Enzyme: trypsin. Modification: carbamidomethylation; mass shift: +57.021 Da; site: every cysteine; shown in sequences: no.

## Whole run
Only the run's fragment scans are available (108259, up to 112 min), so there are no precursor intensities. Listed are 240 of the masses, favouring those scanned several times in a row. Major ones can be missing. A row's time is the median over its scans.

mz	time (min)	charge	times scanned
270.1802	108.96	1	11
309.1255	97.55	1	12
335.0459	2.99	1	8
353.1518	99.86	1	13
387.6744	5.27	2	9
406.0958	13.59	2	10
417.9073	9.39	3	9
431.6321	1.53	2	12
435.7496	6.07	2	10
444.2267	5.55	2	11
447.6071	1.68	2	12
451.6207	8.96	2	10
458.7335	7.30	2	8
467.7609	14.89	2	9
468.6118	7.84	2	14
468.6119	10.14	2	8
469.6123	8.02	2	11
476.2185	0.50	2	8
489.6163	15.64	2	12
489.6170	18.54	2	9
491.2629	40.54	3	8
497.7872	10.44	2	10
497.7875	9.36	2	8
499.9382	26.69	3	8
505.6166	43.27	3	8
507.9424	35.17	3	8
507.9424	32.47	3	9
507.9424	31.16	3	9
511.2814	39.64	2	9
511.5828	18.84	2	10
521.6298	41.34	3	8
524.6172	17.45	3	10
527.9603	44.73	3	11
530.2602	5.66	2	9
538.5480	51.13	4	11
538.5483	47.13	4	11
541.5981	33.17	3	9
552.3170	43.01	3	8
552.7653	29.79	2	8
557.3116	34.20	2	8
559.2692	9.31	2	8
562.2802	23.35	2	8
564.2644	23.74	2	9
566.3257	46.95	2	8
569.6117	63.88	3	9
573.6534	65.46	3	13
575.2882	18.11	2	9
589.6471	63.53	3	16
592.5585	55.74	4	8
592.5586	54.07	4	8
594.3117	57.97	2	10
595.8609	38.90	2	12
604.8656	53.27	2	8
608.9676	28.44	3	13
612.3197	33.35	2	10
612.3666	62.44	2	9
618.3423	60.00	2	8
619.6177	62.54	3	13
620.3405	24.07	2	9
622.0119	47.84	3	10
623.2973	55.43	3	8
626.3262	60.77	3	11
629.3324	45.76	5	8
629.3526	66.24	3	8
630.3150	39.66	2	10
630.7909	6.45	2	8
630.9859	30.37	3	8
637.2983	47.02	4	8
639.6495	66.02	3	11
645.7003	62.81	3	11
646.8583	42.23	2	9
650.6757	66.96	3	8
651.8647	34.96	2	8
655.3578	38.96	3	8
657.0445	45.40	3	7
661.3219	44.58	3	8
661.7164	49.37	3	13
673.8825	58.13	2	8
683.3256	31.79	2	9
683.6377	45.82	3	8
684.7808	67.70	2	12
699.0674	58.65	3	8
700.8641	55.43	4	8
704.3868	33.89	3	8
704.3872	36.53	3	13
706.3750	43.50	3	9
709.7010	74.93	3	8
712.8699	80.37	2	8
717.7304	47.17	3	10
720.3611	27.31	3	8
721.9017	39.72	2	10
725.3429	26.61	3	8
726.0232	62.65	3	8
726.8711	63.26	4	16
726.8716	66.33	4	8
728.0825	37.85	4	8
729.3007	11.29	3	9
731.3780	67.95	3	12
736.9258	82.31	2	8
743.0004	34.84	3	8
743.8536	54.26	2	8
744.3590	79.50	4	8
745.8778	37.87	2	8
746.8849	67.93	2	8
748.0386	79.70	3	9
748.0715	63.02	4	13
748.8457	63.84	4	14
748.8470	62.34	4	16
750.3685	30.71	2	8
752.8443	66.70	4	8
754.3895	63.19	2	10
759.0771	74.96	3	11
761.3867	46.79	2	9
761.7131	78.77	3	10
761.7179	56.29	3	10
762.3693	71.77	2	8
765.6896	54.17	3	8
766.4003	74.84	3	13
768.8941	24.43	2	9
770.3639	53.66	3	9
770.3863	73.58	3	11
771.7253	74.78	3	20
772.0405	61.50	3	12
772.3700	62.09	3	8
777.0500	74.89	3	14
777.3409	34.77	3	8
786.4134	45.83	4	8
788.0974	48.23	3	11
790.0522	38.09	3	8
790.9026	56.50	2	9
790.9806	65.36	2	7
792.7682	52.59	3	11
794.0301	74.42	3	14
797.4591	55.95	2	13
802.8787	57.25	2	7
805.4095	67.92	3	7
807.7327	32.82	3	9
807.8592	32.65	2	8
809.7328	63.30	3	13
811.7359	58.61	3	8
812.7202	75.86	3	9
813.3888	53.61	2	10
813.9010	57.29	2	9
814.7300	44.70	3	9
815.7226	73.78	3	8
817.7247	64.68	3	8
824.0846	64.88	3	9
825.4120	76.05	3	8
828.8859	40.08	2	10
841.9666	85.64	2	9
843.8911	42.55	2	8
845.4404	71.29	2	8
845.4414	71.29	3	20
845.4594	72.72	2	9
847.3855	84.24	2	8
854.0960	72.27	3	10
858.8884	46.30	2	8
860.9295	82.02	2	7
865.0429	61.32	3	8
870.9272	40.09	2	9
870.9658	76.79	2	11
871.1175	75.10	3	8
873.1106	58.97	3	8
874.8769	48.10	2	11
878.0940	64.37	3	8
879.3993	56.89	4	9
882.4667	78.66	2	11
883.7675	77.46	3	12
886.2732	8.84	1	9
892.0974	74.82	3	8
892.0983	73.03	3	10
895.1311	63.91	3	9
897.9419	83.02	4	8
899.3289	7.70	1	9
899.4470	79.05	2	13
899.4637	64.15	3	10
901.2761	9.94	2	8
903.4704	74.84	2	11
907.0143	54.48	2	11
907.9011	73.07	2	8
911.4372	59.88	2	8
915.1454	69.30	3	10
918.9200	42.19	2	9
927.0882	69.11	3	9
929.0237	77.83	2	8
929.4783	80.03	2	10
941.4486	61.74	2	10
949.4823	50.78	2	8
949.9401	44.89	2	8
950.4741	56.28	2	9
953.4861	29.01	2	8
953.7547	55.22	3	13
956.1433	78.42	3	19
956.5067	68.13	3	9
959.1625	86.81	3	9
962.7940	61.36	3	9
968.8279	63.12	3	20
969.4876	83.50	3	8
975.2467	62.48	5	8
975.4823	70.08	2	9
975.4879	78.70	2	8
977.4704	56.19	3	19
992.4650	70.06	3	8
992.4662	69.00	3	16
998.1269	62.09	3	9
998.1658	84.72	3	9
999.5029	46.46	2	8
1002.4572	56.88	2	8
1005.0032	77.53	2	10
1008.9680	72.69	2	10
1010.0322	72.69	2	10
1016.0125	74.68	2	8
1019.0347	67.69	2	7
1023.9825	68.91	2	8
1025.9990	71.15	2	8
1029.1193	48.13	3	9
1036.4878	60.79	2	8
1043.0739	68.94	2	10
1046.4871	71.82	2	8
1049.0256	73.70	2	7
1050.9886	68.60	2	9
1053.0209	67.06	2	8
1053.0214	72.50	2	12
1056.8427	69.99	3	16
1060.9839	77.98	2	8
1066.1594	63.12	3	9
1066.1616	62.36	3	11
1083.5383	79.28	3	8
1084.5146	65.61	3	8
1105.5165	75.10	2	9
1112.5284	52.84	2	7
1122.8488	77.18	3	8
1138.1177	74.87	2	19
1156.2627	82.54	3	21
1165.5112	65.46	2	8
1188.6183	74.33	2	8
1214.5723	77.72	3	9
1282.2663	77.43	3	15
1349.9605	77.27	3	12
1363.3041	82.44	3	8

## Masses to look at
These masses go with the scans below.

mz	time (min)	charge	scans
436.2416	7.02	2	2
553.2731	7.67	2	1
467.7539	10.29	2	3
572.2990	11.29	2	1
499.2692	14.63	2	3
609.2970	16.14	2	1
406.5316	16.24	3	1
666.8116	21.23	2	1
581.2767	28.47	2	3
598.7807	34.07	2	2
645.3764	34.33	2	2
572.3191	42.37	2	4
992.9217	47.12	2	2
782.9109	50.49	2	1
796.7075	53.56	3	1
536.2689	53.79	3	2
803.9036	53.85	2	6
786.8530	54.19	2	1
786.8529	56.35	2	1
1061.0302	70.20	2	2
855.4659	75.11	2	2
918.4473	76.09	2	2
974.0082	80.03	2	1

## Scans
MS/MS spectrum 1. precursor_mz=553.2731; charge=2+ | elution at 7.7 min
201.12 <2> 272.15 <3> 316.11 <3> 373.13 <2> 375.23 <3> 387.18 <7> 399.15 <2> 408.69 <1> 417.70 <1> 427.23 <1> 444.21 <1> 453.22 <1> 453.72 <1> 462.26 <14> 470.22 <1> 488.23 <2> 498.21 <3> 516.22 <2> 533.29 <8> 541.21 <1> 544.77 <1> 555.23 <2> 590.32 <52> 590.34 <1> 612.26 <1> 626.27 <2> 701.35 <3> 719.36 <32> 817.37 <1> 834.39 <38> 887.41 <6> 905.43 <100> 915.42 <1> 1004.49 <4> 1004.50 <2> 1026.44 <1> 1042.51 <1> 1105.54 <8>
Rank 1: no confident match

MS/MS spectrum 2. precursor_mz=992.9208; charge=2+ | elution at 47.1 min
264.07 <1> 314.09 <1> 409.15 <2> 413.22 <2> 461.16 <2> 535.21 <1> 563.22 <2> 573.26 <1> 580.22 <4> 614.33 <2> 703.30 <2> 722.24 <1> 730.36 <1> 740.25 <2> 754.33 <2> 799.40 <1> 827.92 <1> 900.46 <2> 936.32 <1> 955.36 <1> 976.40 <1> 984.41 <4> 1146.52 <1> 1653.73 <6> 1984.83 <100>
Rank 1: DSEFTCVDMTADSITHR, 90%
Assigned peaks: precursor (1984.83) | y14 (1653.73) | precursor-17^2 (984.41) | b5 (580.22) | b6 (740.25) | y3 (413.22) | y8 (900.46) | y12^2 (703.30) | FTC internal (409.15) | b4-18 (461.16) | b3-18 (314.09) | y10 (1146.52) | y7 (799.40) | b8-18 (936.32) | b6-18 (722.24)

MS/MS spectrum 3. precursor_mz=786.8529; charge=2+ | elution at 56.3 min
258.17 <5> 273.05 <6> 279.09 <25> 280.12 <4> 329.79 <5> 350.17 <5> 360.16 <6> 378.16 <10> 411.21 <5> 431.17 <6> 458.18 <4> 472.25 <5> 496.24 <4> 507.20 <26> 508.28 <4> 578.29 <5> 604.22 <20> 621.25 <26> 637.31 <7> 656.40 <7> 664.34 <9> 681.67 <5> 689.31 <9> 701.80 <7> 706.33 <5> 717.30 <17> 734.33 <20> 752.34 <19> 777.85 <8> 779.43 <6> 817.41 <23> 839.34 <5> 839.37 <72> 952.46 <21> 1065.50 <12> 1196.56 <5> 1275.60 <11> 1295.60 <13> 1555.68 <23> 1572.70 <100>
Rank 1: YDVENISDEVFDK, 99%
Assigned peaks: precursor (1572.70) | y7 (839.37) | b4 (507.20) | b5 (621.25) | b2 (279.09) | y8 (952.46) | b6 (734.33) | b5-17 (604.22) | y6 (752.34) | b6-17 (717.30) | b3 (378.16) | precursor-18^2 (777.85) | y5 (637.31) | b3-18 (360.16) | a6 (706.33) | a3 (350.17) | DVEN internal (458.18) | y4 (508.28)

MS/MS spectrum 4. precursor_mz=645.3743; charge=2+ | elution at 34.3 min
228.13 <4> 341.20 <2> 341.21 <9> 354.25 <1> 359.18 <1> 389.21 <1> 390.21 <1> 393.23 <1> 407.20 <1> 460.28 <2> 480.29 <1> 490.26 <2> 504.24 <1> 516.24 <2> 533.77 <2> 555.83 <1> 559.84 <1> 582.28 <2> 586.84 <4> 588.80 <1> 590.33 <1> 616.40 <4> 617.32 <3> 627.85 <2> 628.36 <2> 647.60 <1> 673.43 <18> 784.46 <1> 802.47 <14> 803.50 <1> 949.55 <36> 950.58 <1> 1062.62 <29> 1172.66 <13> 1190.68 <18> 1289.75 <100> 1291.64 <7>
Rank 1: VQIFEGTVLKR, 99%
Assigned peaks: precursor (1289.75) | y8 (949.55) | y9 (1062.62) | y6 (673.43) | y10 (1190.68) | y7 (802.47) | y10-18 (1172.66) | b3 (341.21) | y10-18^2 (586.84) | y5 (616.40) | b5 (617.32) | y7-18 (784.46) | QIF internal (389.21) | y7-17^2 (393.23)

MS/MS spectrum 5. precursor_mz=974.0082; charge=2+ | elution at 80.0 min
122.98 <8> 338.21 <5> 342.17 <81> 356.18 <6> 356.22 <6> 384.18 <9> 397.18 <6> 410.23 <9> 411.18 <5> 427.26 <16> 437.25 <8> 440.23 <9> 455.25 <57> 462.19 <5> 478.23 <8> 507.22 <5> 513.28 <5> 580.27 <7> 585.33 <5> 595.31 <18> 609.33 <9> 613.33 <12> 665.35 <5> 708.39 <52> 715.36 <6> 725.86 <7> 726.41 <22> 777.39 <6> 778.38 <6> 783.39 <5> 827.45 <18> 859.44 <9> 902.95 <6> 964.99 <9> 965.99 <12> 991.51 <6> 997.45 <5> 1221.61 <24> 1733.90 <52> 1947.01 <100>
Rank 1: VNQIGTITETLDAIEMAK, 99%
Assigned peaks: precursor (1947.01) | b3 (342.17) | b4 (455.25) | y16 (1733.90) | b7-18 (708.39) | y11 (1221.61) | b7 (726.41) | b6-18 (595.31) | b8 (827.45) | b6 (613.33) | precursor-18^2 (964.99) | y4 (478.23) | b4-18 (437.25) | y9 (991.51) | y7 (777.39)

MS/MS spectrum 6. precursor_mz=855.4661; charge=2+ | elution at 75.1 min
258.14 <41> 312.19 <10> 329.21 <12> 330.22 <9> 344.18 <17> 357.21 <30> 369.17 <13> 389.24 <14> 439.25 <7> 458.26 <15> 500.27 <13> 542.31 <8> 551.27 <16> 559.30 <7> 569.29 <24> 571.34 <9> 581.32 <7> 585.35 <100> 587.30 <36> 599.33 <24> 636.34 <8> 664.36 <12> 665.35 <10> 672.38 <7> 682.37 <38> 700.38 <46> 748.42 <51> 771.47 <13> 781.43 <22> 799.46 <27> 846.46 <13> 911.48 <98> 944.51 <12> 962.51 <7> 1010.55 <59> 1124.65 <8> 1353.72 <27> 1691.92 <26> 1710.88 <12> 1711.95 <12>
Rank 1: SLGVTELVYYPVLEK, 99%
Assigned peaks: y5 (585.35) | y7 (911.48) | y8 (1010.55) | y6 (748.42) | b7 (700.38) | b3 (258.14) | b7-18 (682.37) | b6 (587.30) | b4 (357.21) | b8 (799.46) | y11 (1353.72) | b6-18 (569.29) | b8-18 (781.43) | TEL internal (344.18) | b5 (458.26) | y3 (389.24) | precursor-18^2 (846.46) | a4 (329.21) | b9-18 (944.51) | PVLE internal (439.25) | a6 (559.30) | b9 (962.51)

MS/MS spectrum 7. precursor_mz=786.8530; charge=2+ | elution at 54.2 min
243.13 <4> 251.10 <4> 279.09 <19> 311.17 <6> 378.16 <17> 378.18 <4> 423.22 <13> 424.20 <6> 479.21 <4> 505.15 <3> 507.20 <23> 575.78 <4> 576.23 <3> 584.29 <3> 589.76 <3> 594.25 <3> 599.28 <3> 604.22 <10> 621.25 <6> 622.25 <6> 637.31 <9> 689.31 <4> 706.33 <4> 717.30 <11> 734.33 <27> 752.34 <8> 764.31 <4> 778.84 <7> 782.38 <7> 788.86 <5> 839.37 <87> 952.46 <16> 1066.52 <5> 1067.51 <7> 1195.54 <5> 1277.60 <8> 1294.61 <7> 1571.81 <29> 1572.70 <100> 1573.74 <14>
Same precursor as scan 3, but 2 min earlier. Shared peaks include that scan's b3, b4, b5, b6, y5, y6, y7 and y8.
Rank 1: YDVENISDEVFDK, 99%
Assigned peaks: precursor (1572.70) | y7 (839.37) | b6 (734.33) | b4 (507.20) | b2 (279.09) | b3 (378.16) | y8 (952.46) | b6-17 (717.30) | b5-17 (604.22) | y5 (637.31) | y6 (752.34) | y11-17 (1277.60) | y11 (1294.61) | b5 (621.25) | y10 (1195.54) | y9 (1066.52) | a2 (251.10) | y10-17^2 (589.76)

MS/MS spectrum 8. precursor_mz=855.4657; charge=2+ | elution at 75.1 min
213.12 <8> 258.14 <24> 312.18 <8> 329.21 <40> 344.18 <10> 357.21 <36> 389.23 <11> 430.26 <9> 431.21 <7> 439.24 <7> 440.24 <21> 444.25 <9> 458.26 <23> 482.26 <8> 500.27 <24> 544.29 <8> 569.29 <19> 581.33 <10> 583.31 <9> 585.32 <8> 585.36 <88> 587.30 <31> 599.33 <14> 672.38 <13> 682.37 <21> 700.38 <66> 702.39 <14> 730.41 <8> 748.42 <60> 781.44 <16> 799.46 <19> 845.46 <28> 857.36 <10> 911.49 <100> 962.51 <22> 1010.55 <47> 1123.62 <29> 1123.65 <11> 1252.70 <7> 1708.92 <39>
The same precursor as scan 6 and at about the same time. Shared peaks include scan 6's b7, b8, b9, y3, y5, y6, y7 and y8.
Rank 1: SLGVTELVYYPVLEK, 99%
Assigned peaks: y7 (911.49) | y5 (585.36) | b7 (700.38) | y6 (748.42) | y8 (1010.55) | a4 (329.21) | b4 (357.21) | b6 (587.30) | b5 (458.26) | b9 (962.51) | b5-18 (440.24) | b7-18 (682.37) | b8 (799.46) | b6-18 (569.29) | b8-18 (781.44) | a7 (672.38) | y3 (389.23) | y9 (1123.65) | TEL internal (344.18) | a5 (430.26) | y6-18 (730.41) | y10 (1252.70)

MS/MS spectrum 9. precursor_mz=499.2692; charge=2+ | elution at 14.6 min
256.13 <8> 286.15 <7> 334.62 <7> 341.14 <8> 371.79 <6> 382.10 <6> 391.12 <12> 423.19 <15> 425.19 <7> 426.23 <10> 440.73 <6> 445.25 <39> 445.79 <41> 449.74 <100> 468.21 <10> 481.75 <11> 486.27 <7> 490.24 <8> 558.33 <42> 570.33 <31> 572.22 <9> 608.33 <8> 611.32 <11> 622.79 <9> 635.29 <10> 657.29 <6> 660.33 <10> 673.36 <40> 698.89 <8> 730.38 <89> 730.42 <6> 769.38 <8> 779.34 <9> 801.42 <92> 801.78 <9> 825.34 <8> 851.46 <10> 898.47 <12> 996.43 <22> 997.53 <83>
Rank 1: VPAGDIGVGGR, 99%
Assigned peaks: y10^2 (449.74) | y9 (801.42) | y8 (730.38) | y6 (558.33) | y7 (673.36) | y5 (445.25) | y10 (898.47) | y10-18^2 (440.73)

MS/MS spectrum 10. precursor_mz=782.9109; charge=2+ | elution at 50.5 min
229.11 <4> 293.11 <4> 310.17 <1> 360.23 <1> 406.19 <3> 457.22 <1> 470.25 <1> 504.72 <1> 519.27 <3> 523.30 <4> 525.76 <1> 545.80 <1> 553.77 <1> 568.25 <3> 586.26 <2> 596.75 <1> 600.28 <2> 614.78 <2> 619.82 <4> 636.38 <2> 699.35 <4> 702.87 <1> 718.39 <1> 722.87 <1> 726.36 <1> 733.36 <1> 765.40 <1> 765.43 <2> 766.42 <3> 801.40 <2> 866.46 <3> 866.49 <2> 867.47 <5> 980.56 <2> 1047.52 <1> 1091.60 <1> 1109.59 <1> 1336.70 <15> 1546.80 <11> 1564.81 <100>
Rank 1: EVVEELTELYGKR, 99%
Assigned peaks: precursor (1564.81) | y11 (1336.70) | y4 (523.30) | b2 (229.11) | b6 (699.35) | ELY internal (406.19) | y7 (866.46) | b5-18 (568.25) | y6 (765.43) | b5 (586.26) | y5 (636.38) | y3 (360.23) | b4 (457.22) | y12^2 (718.39) | b3-18 (310.17) | y9-18^2 (545.80)

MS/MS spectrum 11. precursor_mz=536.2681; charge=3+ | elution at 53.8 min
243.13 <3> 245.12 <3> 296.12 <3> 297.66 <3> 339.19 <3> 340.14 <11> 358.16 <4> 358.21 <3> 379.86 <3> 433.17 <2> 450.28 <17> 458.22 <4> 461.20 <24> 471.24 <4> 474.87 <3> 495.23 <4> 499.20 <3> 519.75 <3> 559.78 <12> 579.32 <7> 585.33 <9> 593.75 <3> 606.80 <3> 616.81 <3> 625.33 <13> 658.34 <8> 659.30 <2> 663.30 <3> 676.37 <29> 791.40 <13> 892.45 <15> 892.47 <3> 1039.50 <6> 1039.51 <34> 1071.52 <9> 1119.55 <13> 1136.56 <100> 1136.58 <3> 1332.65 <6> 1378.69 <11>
Rank 1: EVELPFTDPEFRK, 99%
Assigned peaks: y9 (1136.56) | y8 (1039.51) | y5 (676.37) | PFTD internal (461.20) | y3 (450.28) | y7 (892.45) | y6 (791.40) | y10^2 (625.33) | y9-18^2 (559.78) | b3-18 (340.14) | y11 (1378.69) | y4 (579.32) | b4 (471.24) | b3 (358.16) | LPF internal (358.21) | y10-17^2 (616.81)

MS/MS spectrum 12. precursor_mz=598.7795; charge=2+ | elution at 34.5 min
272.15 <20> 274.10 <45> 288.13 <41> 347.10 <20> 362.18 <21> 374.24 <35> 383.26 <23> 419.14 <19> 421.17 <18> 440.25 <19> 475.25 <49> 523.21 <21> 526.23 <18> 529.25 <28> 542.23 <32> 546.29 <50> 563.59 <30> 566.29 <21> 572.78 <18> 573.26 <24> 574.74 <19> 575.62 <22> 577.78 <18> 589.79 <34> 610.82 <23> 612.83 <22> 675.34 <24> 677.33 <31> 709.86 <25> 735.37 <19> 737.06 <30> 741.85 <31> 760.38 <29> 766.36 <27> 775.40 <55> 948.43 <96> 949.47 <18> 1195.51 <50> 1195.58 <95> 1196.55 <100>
Rank 1: FTGDVMGDLNK, 85%
Assigned peaks: precursor (1196.55) | y9 (948.43) | y5 (546.29) | TGD internal (274.10) | b3-18 (288.13) | y3 (374.24) | precursor-18^2 (589.79) | y6 (677.33) | y5-17 (529.25) | b4 (421.17)

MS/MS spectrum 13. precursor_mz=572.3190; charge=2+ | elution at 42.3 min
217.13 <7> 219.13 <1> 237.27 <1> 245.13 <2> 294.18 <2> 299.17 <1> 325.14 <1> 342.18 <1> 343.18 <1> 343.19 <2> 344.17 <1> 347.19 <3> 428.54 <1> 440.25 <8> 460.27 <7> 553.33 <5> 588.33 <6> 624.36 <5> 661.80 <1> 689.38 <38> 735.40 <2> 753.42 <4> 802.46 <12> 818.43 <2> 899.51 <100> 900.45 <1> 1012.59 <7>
Rank 1: MLPITQIAEK, 99%
Assigned peaks: y8 (899.51) | y6 (689.38) | y7 (802.46) | PITQ internal (440.25) | y9 (1012.59) | y4 (460.27) | y5 (588.33) | PITQI internal (553.33) | PITQIA internal (624.36) | y3 (347.19) | ITQ internal (343.19) | b2 (245.13) | b3 (342.18)

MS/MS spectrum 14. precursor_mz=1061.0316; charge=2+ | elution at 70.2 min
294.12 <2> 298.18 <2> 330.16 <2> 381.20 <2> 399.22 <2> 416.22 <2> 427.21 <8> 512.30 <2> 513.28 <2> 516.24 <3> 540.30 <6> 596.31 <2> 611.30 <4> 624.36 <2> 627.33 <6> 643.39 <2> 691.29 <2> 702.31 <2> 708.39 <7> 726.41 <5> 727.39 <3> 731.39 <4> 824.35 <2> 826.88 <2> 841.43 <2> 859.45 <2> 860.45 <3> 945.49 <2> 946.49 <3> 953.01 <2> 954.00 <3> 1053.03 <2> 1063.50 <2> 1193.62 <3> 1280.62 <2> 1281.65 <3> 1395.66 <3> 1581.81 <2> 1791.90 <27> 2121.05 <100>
Rank 1: TDLPISVDSPSADVLTEAYK, 90%
Assigned peaks: precursor (2121.05) | y17 (1791.90) | b4 (427.21) | b7-18 (708.39) | b6 (627.33) | b5 (540.30) | b7 (726.41) | y5 (611.30) | y11 (1193.62) | y13 (1395.66) | b8 (841.43) | b3 (330.16) | a5 (512.30) | PIS internal (298.18) | a4 (399.22) | y18^2 (953.01) | y12 (1280.62)

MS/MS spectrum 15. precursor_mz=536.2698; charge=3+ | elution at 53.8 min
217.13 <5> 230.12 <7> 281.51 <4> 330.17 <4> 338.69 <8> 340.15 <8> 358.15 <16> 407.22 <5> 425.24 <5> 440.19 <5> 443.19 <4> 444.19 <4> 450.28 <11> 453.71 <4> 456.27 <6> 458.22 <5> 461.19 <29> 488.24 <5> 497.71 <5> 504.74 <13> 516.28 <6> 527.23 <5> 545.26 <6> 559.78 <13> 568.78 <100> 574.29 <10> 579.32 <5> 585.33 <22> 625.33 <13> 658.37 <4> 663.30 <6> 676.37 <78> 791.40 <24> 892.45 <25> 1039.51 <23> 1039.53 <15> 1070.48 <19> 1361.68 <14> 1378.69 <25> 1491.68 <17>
The same precursor as scan 11 and at about the same time. Recurring here: scan 11's y3, y4, y5, y6, y7, y8, y10^2 and y11.
Rank 1: EVELPFTDPEFRK, 99%
Assigned peaks: y9^2 (568.78) | y5 (676.37) | y7 (892.45) | y11 (1378.69) | y6 (791.40) | b3 (358.15) | y8 (1039.53) | y11-17 (1361.68) | y10^2 (625.33) | y9-18^2 (559.78) | y3 (450.28) | b3-18 (340.15) | y5^2 (338.69) | y4 (579.32) | y3-17^2 (217.13) | y5-17^2 (330.17) | y5-18 (658.37)

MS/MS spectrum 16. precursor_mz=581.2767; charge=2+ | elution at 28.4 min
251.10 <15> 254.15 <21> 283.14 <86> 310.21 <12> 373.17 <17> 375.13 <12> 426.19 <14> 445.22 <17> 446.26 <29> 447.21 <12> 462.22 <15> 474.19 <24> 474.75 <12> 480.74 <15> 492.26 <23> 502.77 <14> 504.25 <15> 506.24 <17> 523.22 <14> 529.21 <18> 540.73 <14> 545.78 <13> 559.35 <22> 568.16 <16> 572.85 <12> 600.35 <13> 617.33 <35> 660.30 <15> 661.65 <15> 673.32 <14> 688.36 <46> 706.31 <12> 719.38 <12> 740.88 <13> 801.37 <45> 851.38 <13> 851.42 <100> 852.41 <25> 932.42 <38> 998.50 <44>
Rank 1: YFYAIGGNEK, 90%
Assigned peaks: y8 (851.42) | a2 (283.14) | y7 (688.36) | y9 (998.50) | y6 (617.33) | b3 (474.19) | y3-17 (373.17) | y5 (504.25)

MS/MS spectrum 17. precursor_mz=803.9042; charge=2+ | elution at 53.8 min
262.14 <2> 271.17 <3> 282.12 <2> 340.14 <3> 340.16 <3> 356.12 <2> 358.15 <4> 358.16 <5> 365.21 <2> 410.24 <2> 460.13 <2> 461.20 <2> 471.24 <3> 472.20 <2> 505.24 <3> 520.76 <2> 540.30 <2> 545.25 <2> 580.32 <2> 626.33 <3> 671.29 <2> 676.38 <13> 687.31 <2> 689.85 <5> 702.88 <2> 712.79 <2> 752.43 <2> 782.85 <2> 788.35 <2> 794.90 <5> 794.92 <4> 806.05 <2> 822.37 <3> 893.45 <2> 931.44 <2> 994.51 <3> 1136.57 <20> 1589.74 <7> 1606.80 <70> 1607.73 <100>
The same neutral mass as scan 11, in a different charge state and at about the same time. The peaks in common include that scan's b3, b4, y5 and y9.
Rank 1: EVELPFTDPEFRK, 90%
Assigned peaks: precursor (1606.80) | y9 (1136.57) | y5 (676.38) | precursor-18^2 (794.90) | b3 (358.16) | y11^2 (689.85) | b3-18 (340.14) | b4 (471.24) | b8 (931.44)

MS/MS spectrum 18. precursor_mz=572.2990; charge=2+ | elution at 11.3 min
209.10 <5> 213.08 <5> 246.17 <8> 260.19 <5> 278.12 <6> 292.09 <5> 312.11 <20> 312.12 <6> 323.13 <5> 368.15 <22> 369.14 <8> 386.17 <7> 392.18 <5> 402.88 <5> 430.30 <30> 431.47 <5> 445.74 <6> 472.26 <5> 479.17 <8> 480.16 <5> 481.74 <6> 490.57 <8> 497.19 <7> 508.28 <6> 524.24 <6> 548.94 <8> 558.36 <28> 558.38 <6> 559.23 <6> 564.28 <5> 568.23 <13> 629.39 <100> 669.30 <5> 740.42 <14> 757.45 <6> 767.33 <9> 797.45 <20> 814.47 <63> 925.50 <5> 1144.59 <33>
Rank 1: EAEGQAQAVLK, 99%
Assigned peaks: y6 (629.39) | y8 (814.47) | y4 (430.30) | y5 (558.36) | y8-17 (797.45) | y7-17 (740.42) | b6-18 (568.23) | b8-18 (767.33) | b4-18 (369.14) | b5-18 (497.19) | b3-18 (312.12) | y7 (757.45) | y2 (260.19) | y9^2 (472.26) | y9-18 (925.50)

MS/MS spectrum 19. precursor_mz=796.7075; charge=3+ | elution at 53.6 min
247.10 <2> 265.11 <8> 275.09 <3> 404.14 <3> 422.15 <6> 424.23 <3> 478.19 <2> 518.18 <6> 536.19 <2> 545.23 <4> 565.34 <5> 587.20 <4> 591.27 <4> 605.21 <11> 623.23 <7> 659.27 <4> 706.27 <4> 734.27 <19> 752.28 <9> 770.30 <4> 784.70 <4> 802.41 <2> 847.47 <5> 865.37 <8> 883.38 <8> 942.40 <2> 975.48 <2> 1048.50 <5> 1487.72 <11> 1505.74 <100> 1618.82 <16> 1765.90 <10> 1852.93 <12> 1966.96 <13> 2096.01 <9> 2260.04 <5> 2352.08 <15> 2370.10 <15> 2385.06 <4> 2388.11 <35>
Rank 1: EYENSFIPGQFDNPANPAIHK, 90%
Assigned peaks: y14 (1505.74) | precursor (2388.11) | y15 (1618.82) | y18 (1966.96) | y17 (1852.93) | y14-18 (1487.72) | b5-18 (605.21) | y16 (1765.90) | b6-18 (752.28) | y19 (2096.01) | b7 (883.38) | a2 (265.11) | b7-18 (865.37) | b5 (623.23) | b4-18 (518.18) | b3 (422.15) | y8 (847.47) | y19^2 (1048.50) | y5 (565.34) | b6 (770.30) | PGQFDN internal (659.27) | PGQFD internal (545.23) | b3-18 (404.14) | y18-17^2 (975.48)

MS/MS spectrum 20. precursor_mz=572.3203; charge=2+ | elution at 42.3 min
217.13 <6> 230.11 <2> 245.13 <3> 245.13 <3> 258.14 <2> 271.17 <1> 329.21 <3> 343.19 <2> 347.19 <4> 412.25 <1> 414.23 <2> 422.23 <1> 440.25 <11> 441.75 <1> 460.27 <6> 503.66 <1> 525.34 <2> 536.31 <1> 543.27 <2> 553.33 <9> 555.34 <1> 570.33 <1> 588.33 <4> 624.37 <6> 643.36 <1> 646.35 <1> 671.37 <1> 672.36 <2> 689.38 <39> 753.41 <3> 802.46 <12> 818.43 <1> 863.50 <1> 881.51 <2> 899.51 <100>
Same precursor as scan 13 and at about the same time. Shared peaks include scan 13's b2, y3, y4, y5, y6, y7 and y8.
Rank 1: MLPITQIAEK, 99%
Assigned peaks: y8 (899.51) | y6 (689.38) | y7 (802.46) | PITQ internal (440.25) | PITQI internal (553.33) | a2 (217.13) | PITQIA internal (624.37) | y4 (460.27) | y5 (588.33) | y3 (347.19) | b2 (245.13) | y2-18 (258.14) | y6-17 (672.36) | TQIA internal (414.23) | y8-18 (881.51) | y8-17^2 (441.75) | y5-18 (570.33) | y6-18 (671.37)

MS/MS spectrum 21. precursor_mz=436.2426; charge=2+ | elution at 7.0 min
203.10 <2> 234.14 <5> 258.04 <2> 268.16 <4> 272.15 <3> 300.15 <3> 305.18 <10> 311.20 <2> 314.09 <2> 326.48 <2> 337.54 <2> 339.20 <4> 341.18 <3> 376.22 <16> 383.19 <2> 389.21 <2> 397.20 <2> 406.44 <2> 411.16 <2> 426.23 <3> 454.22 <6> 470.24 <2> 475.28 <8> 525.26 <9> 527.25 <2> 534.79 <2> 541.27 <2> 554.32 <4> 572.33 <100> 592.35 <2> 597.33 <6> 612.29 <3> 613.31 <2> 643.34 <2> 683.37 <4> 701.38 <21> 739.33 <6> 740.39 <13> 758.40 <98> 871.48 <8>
Rank 1: IGEPVAASK, 95%
Assigned peaks: y6 (572.33) | y8 (758.40) | y7 (701.38) | y4 (376.22) | y8-18 (740.39) | y3 (305.18) | y5 (475.28) | precursor (871.48) | y2 (234.14) | y7-18 (683.37) | y6-18 (554.32) | b3 (300.15) | a3 (272.15) | PVAAS internal (426.23) | b4 (397.20) | GEPV internal (383.19)

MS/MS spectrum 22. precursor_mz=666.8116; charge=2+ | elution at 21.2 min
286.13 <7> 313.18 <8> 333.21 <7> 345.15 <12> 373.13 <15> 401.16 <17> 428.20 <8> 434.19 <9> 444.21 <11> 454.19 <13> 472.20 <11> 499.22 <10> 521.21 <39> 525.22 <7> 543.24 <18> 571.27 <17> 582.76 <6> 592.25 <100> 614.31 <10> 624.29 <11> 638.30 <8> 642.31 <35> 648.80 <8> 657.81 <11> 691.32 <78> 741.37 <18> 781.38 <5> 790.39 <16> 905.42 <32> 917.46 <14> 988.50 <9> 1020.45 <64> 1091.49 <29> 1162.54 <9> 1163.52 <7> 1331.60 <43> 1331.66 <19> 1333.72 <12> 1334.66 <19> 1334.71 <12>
Rank 1: GLAADDVVASDDGK, 99%
Assigned peaks: y6 (592.25) | y7 (691.32) | y10 (1020.45) | y5 (521.21) | b7 (642.31) | y9 (905.42) | y11 (1091.49) | b6 (543.24) | b8 (741.37) | ADDV internal (401.16) | y8 (790.39) | AADD internal (373.13) | precursor-18^2 (657.81) | b7-18 (624.29) | y9-18^2 (444.21) | a7 (614.31) | y4 (434.19) | y12 (1162.54) | b4 (313.18) | b5 (428.20) | y13^2 (638.30) | b6-18 (525.22)

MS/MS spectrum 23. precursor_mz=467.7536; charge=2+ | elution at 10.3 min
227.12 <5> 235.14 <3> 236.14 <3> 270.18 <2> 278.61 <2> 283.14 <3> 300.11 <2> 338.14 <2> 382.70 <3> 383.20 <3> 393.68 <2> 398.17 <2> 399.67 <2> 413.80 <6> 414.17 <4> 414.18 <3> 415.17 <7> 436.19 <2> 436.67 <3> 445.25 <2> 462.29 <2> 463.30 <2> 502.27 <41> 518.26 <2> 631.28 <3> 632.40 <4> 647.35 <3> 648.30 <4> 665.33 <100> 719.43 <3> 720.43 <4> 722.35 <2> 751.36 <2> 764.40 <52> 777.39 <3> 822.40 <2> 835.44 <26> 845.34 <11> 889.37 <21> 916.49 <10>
Rank 1: unassigned

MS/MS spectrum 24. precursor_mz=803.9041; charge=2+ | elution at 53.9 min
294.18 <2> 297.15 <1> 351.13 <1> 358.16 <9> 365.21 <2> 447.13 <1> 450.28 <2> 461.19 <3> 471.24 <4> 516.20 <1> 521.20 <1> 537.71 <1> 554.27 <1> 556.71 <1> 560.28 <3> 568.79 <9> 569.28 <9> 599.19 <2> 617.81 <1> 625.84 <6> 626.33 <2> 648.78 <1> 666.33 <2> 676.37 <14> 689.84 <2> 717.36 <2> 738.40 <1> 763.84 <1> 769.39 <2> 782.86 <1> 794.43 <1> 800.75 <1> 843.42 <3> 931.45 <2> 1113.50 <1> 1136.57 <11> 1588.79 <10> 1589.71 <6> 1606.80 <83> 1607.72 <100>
The same precursor as scan 17 and at about the same time. The peaks in common include scan 17's b3, b4, b8, y5, y9 and y11^2.
Rank 1: EVELPFTDPEFRK, 90%
Assigned peaks: precursor (1606.80) | y5 (676.37) | y9 (1136.57) | b3 (358.16) | y9^2 (568.79) | b4 (471.24) | y9-17^2 (560.28) | y3 (450.28) | b8 (931.45) | y11^2 (689.84)

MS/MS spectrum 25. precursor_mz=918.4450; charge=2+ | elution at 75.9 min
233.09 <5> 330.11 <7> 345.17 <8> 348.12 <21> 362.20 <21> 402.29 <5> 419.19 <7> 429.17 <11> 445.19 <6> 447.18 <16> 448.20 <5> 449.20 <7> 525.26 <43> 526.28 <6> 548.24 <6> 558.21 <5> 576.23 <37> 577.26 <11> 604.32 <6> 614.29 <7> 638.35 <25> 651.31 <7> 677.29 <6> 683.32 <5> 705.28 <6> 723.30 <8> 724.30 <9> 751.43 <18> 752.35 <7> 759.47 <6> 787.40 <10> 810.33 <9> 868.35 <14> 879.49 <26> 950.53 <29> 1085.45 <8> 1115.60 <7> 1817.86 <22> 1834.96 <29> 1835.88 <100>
Rank 1: MESVEFYAQLLYQSK, 99%
Assigned peaks: precursor (1835.88) | y4 (525.26) | b5 (576.23) | y8 (950.53) | y7 (879.49) | y5 (638.35) | b3 (348.12) | y3 (362.20) | y6 (751.43) | b7-18 (868.35) | b4-18 (429.17) | b6 (723.30) | b9 (1085.45) | y3-17 (345.17) | b3-18 (330.11) | ESVE internal (445.19) | b6-18 (705.28) | a5 (548.24) | a2 (233.09) | b5-18 (558.21)

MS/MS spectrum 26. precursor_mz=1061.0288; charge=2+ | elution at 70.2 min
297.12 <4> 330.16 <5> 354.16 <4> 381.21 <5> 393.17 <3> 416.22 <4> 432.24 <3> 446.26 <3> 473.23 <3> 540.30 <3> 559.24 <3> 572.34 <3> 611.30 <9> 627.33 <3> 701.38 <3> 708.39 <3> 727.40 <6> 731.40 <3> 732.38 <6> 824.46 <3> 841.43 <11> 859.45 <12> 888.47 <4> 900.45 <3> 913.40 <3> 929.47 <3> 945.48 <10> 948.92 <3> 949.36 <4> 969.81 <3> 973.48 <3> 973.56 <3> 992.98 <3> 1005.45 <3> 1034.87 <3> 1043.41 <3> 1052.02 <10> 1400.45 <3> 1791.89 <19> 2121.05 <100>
The same precursor as scan 14 and at about the same time. Shared peaks include scan 14's b3, b5, b6, b8, y5 and y17.
Rank 1: TDLPISVDSPSADVLTEAYK, 90%
Assigned peaks: precursor (2121.05) | y17 (1791.89) | b8 (841.43) | precursor-18^2 (1052.02) | y5 (611.30) | b3 (330.16) | y3 (381.21) | b6 (627.33) | b7-18 (708.39) | b5 (540.30)

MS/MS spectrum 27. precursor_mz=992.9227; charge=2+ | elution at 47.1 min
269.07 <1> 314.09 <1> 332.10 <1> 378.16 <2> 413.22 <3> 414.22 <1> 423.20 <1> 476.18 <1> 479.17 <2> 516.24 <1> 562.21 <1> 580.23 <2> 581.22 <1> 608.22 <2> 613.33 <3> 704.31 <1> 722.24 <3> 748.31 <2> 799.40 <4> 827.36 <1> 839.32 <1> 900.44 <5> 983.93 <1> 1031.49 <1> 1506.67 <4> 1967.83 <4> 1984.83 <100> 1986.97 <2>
The same precursor as scan 2 and at about the same time. The peaks in common include scan 2's b5, y3 and y7.
Rank 1: DSEFTCVDMTADSITHR, 99%
Assigned peaks: precursor (1984.83) | y8 (900.44) | y13 (1506.67) | y7 (799.40) | b6-18 (722.24) | y3 (413.22) | y5 (613.33) | b4 (479.17) | EFT internal (378.16) | b5 (580.23) | TCVD internal (476.18) | b5-18 (562.21) | b7 (839.32) | y9 (1031.49) | y14^2 (827.36) | precursor-18^2 (983.93) | b3 (332.10) | b3-18 (314.09) | y9^2 (516.24)

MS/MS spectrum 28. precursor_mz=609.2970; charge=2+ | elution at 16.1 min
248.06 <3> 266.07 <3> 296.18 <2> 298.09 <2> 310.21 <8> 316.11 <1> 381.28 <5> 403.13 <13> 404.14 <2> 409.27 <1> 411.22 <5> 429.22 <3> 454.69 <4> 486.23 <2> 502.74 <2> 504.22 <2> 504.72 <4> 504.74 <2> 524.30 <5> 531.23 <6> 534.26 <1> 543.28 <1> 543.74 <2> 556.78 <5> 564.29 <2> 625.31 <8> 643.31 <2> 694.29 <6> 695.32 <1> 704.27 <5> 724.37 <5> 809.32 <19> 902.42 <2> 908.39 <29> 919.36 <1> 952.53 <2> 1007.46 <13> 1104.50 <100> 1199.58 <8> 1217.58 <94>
Rank 1: LPVVDYKHCS, 99%
Assigned peaks: y9 (1104.50) | precursor (1217.58) | y7 (908.39) | y6 (809.32) | y3 (403.13) | y8 (1007.46) | b3 (310.21) | y5 (694.29) | y4 (531.23) | b5 (524.30) | PVVD internal (411.22) | b9^2 (556.78) | y7^2 (454.69) | y2 (266.07) | YKH internal (429.22) | y2-18 (248.06) | b8 (952.53) | y9-18^2 (543.74) | y8^2 (504.22)

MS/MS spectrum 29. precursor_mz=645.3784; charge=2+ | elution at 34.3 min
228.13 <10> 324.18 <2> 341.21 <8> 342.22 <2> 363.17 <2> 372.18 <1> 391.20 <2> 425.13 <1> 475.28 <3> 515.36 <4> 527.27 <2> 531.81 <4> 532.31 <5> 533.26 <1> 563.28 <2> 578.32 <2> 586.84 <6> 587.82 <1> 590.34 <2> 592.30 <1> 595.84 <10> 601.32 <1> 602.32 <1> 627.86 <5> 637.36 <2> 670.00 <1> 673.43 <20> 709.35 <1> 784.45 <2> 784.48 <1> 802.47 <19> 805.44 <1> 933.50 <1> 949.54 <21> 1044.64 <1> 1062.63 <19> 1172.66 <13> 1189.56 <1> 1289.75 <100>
The same precursor as scan 4 and at about the same time. Recurring here: scan 4's y6, y7, y8 and y9.
Rank 1: VQIFEGTVLKR, 99%
Assigned peaks: precursor (1289.75) | y8 (949.54) | y6 (673.43) | y9 (1062.63) | y7 (802.47) | y10-18 (1172.66) | y10^2 (595.84) | y10-18^2 (586.84) | y9^2 iso1 (532.31) | y9^2 (531.81) | y4 (515.36) | y8^2 (475.28)

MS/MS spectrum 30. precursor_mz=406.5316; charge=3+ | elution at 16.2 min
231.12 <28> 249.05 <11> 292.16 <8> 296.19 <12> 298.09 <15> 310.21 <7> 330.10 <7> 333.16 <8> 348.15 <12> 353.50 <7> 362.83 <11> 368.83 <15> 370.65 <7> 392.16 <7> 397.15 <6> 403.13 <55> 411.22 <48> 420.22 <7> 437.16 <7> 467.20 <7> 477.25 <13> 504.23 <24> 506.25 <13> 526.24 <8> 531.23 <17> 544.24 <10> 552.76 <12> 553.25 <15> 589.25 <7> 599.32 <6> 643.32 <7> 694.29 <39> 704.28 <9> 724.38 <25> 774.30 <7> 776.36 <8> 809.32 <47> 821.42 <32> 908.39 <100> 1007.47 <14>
Same neutral mass as scan 28, at another charge and at about the same time. The peaks in common include scan 28's b3, y3, y4, y5, y6, y7, y8 and y8^2.
Rank 1: LPVVDYKHCS, 99%
Assigned peaks: y7 (908.39) | y3 (403.13) | PVVD internal (411.22) | y6 (809.32) | y5 (694.29) | y8^2 (504.23) | y4 (531.23) | y9^2 iso1 (553.25) | HC internal (298.09) | y8 (1007.47) | y9^2 (552.76) | y9-17^2 (544.24) | YKHC internal (589.25) | b3 (310.21)

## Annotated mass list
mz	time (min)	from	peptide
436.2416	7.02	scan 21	IGEPVAASK
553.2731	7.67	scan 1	not assigned
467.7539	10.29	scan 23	not assigned
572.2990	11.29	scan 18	EAEGQAQAVLK
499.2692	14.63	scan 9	VPAGDIGVGGR
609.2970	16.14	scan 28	LPVVDYKHCS
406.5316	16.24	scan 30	LPVVDYKHCS
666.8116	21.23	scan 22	GLAADDVVASDDGK
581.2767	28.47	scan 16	YFYAIGGNEK
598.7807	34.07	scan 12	FTGDVMGDLNK
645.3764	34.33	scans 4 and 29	VQIFEGTVLKR
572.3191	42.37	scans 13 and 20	MLPITQIAEK
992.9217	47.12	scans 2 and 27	DSEFTCVDMTADSITHR
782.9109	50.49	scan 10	EVVEELTELYGKR
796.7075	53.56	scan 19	EYENSFIPGQFDNPANPAIHK
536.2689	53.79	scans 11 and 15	EVELPFTDPEFRK
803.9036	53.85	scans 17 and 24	EVELPFTDPEFRK
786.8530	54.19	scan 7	YDVENISDEVFDK
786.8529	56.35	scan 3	YDVENISDEVFDK
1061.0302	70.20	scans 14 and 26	TDLPISVDSPSADVLTEAYK
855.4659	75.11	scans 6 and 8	SLGVTELVYYPVLEK
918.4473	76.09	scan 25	MESVEFYAQLLYQSK
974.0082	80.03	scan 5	VNQIGTITETLDAIEMAK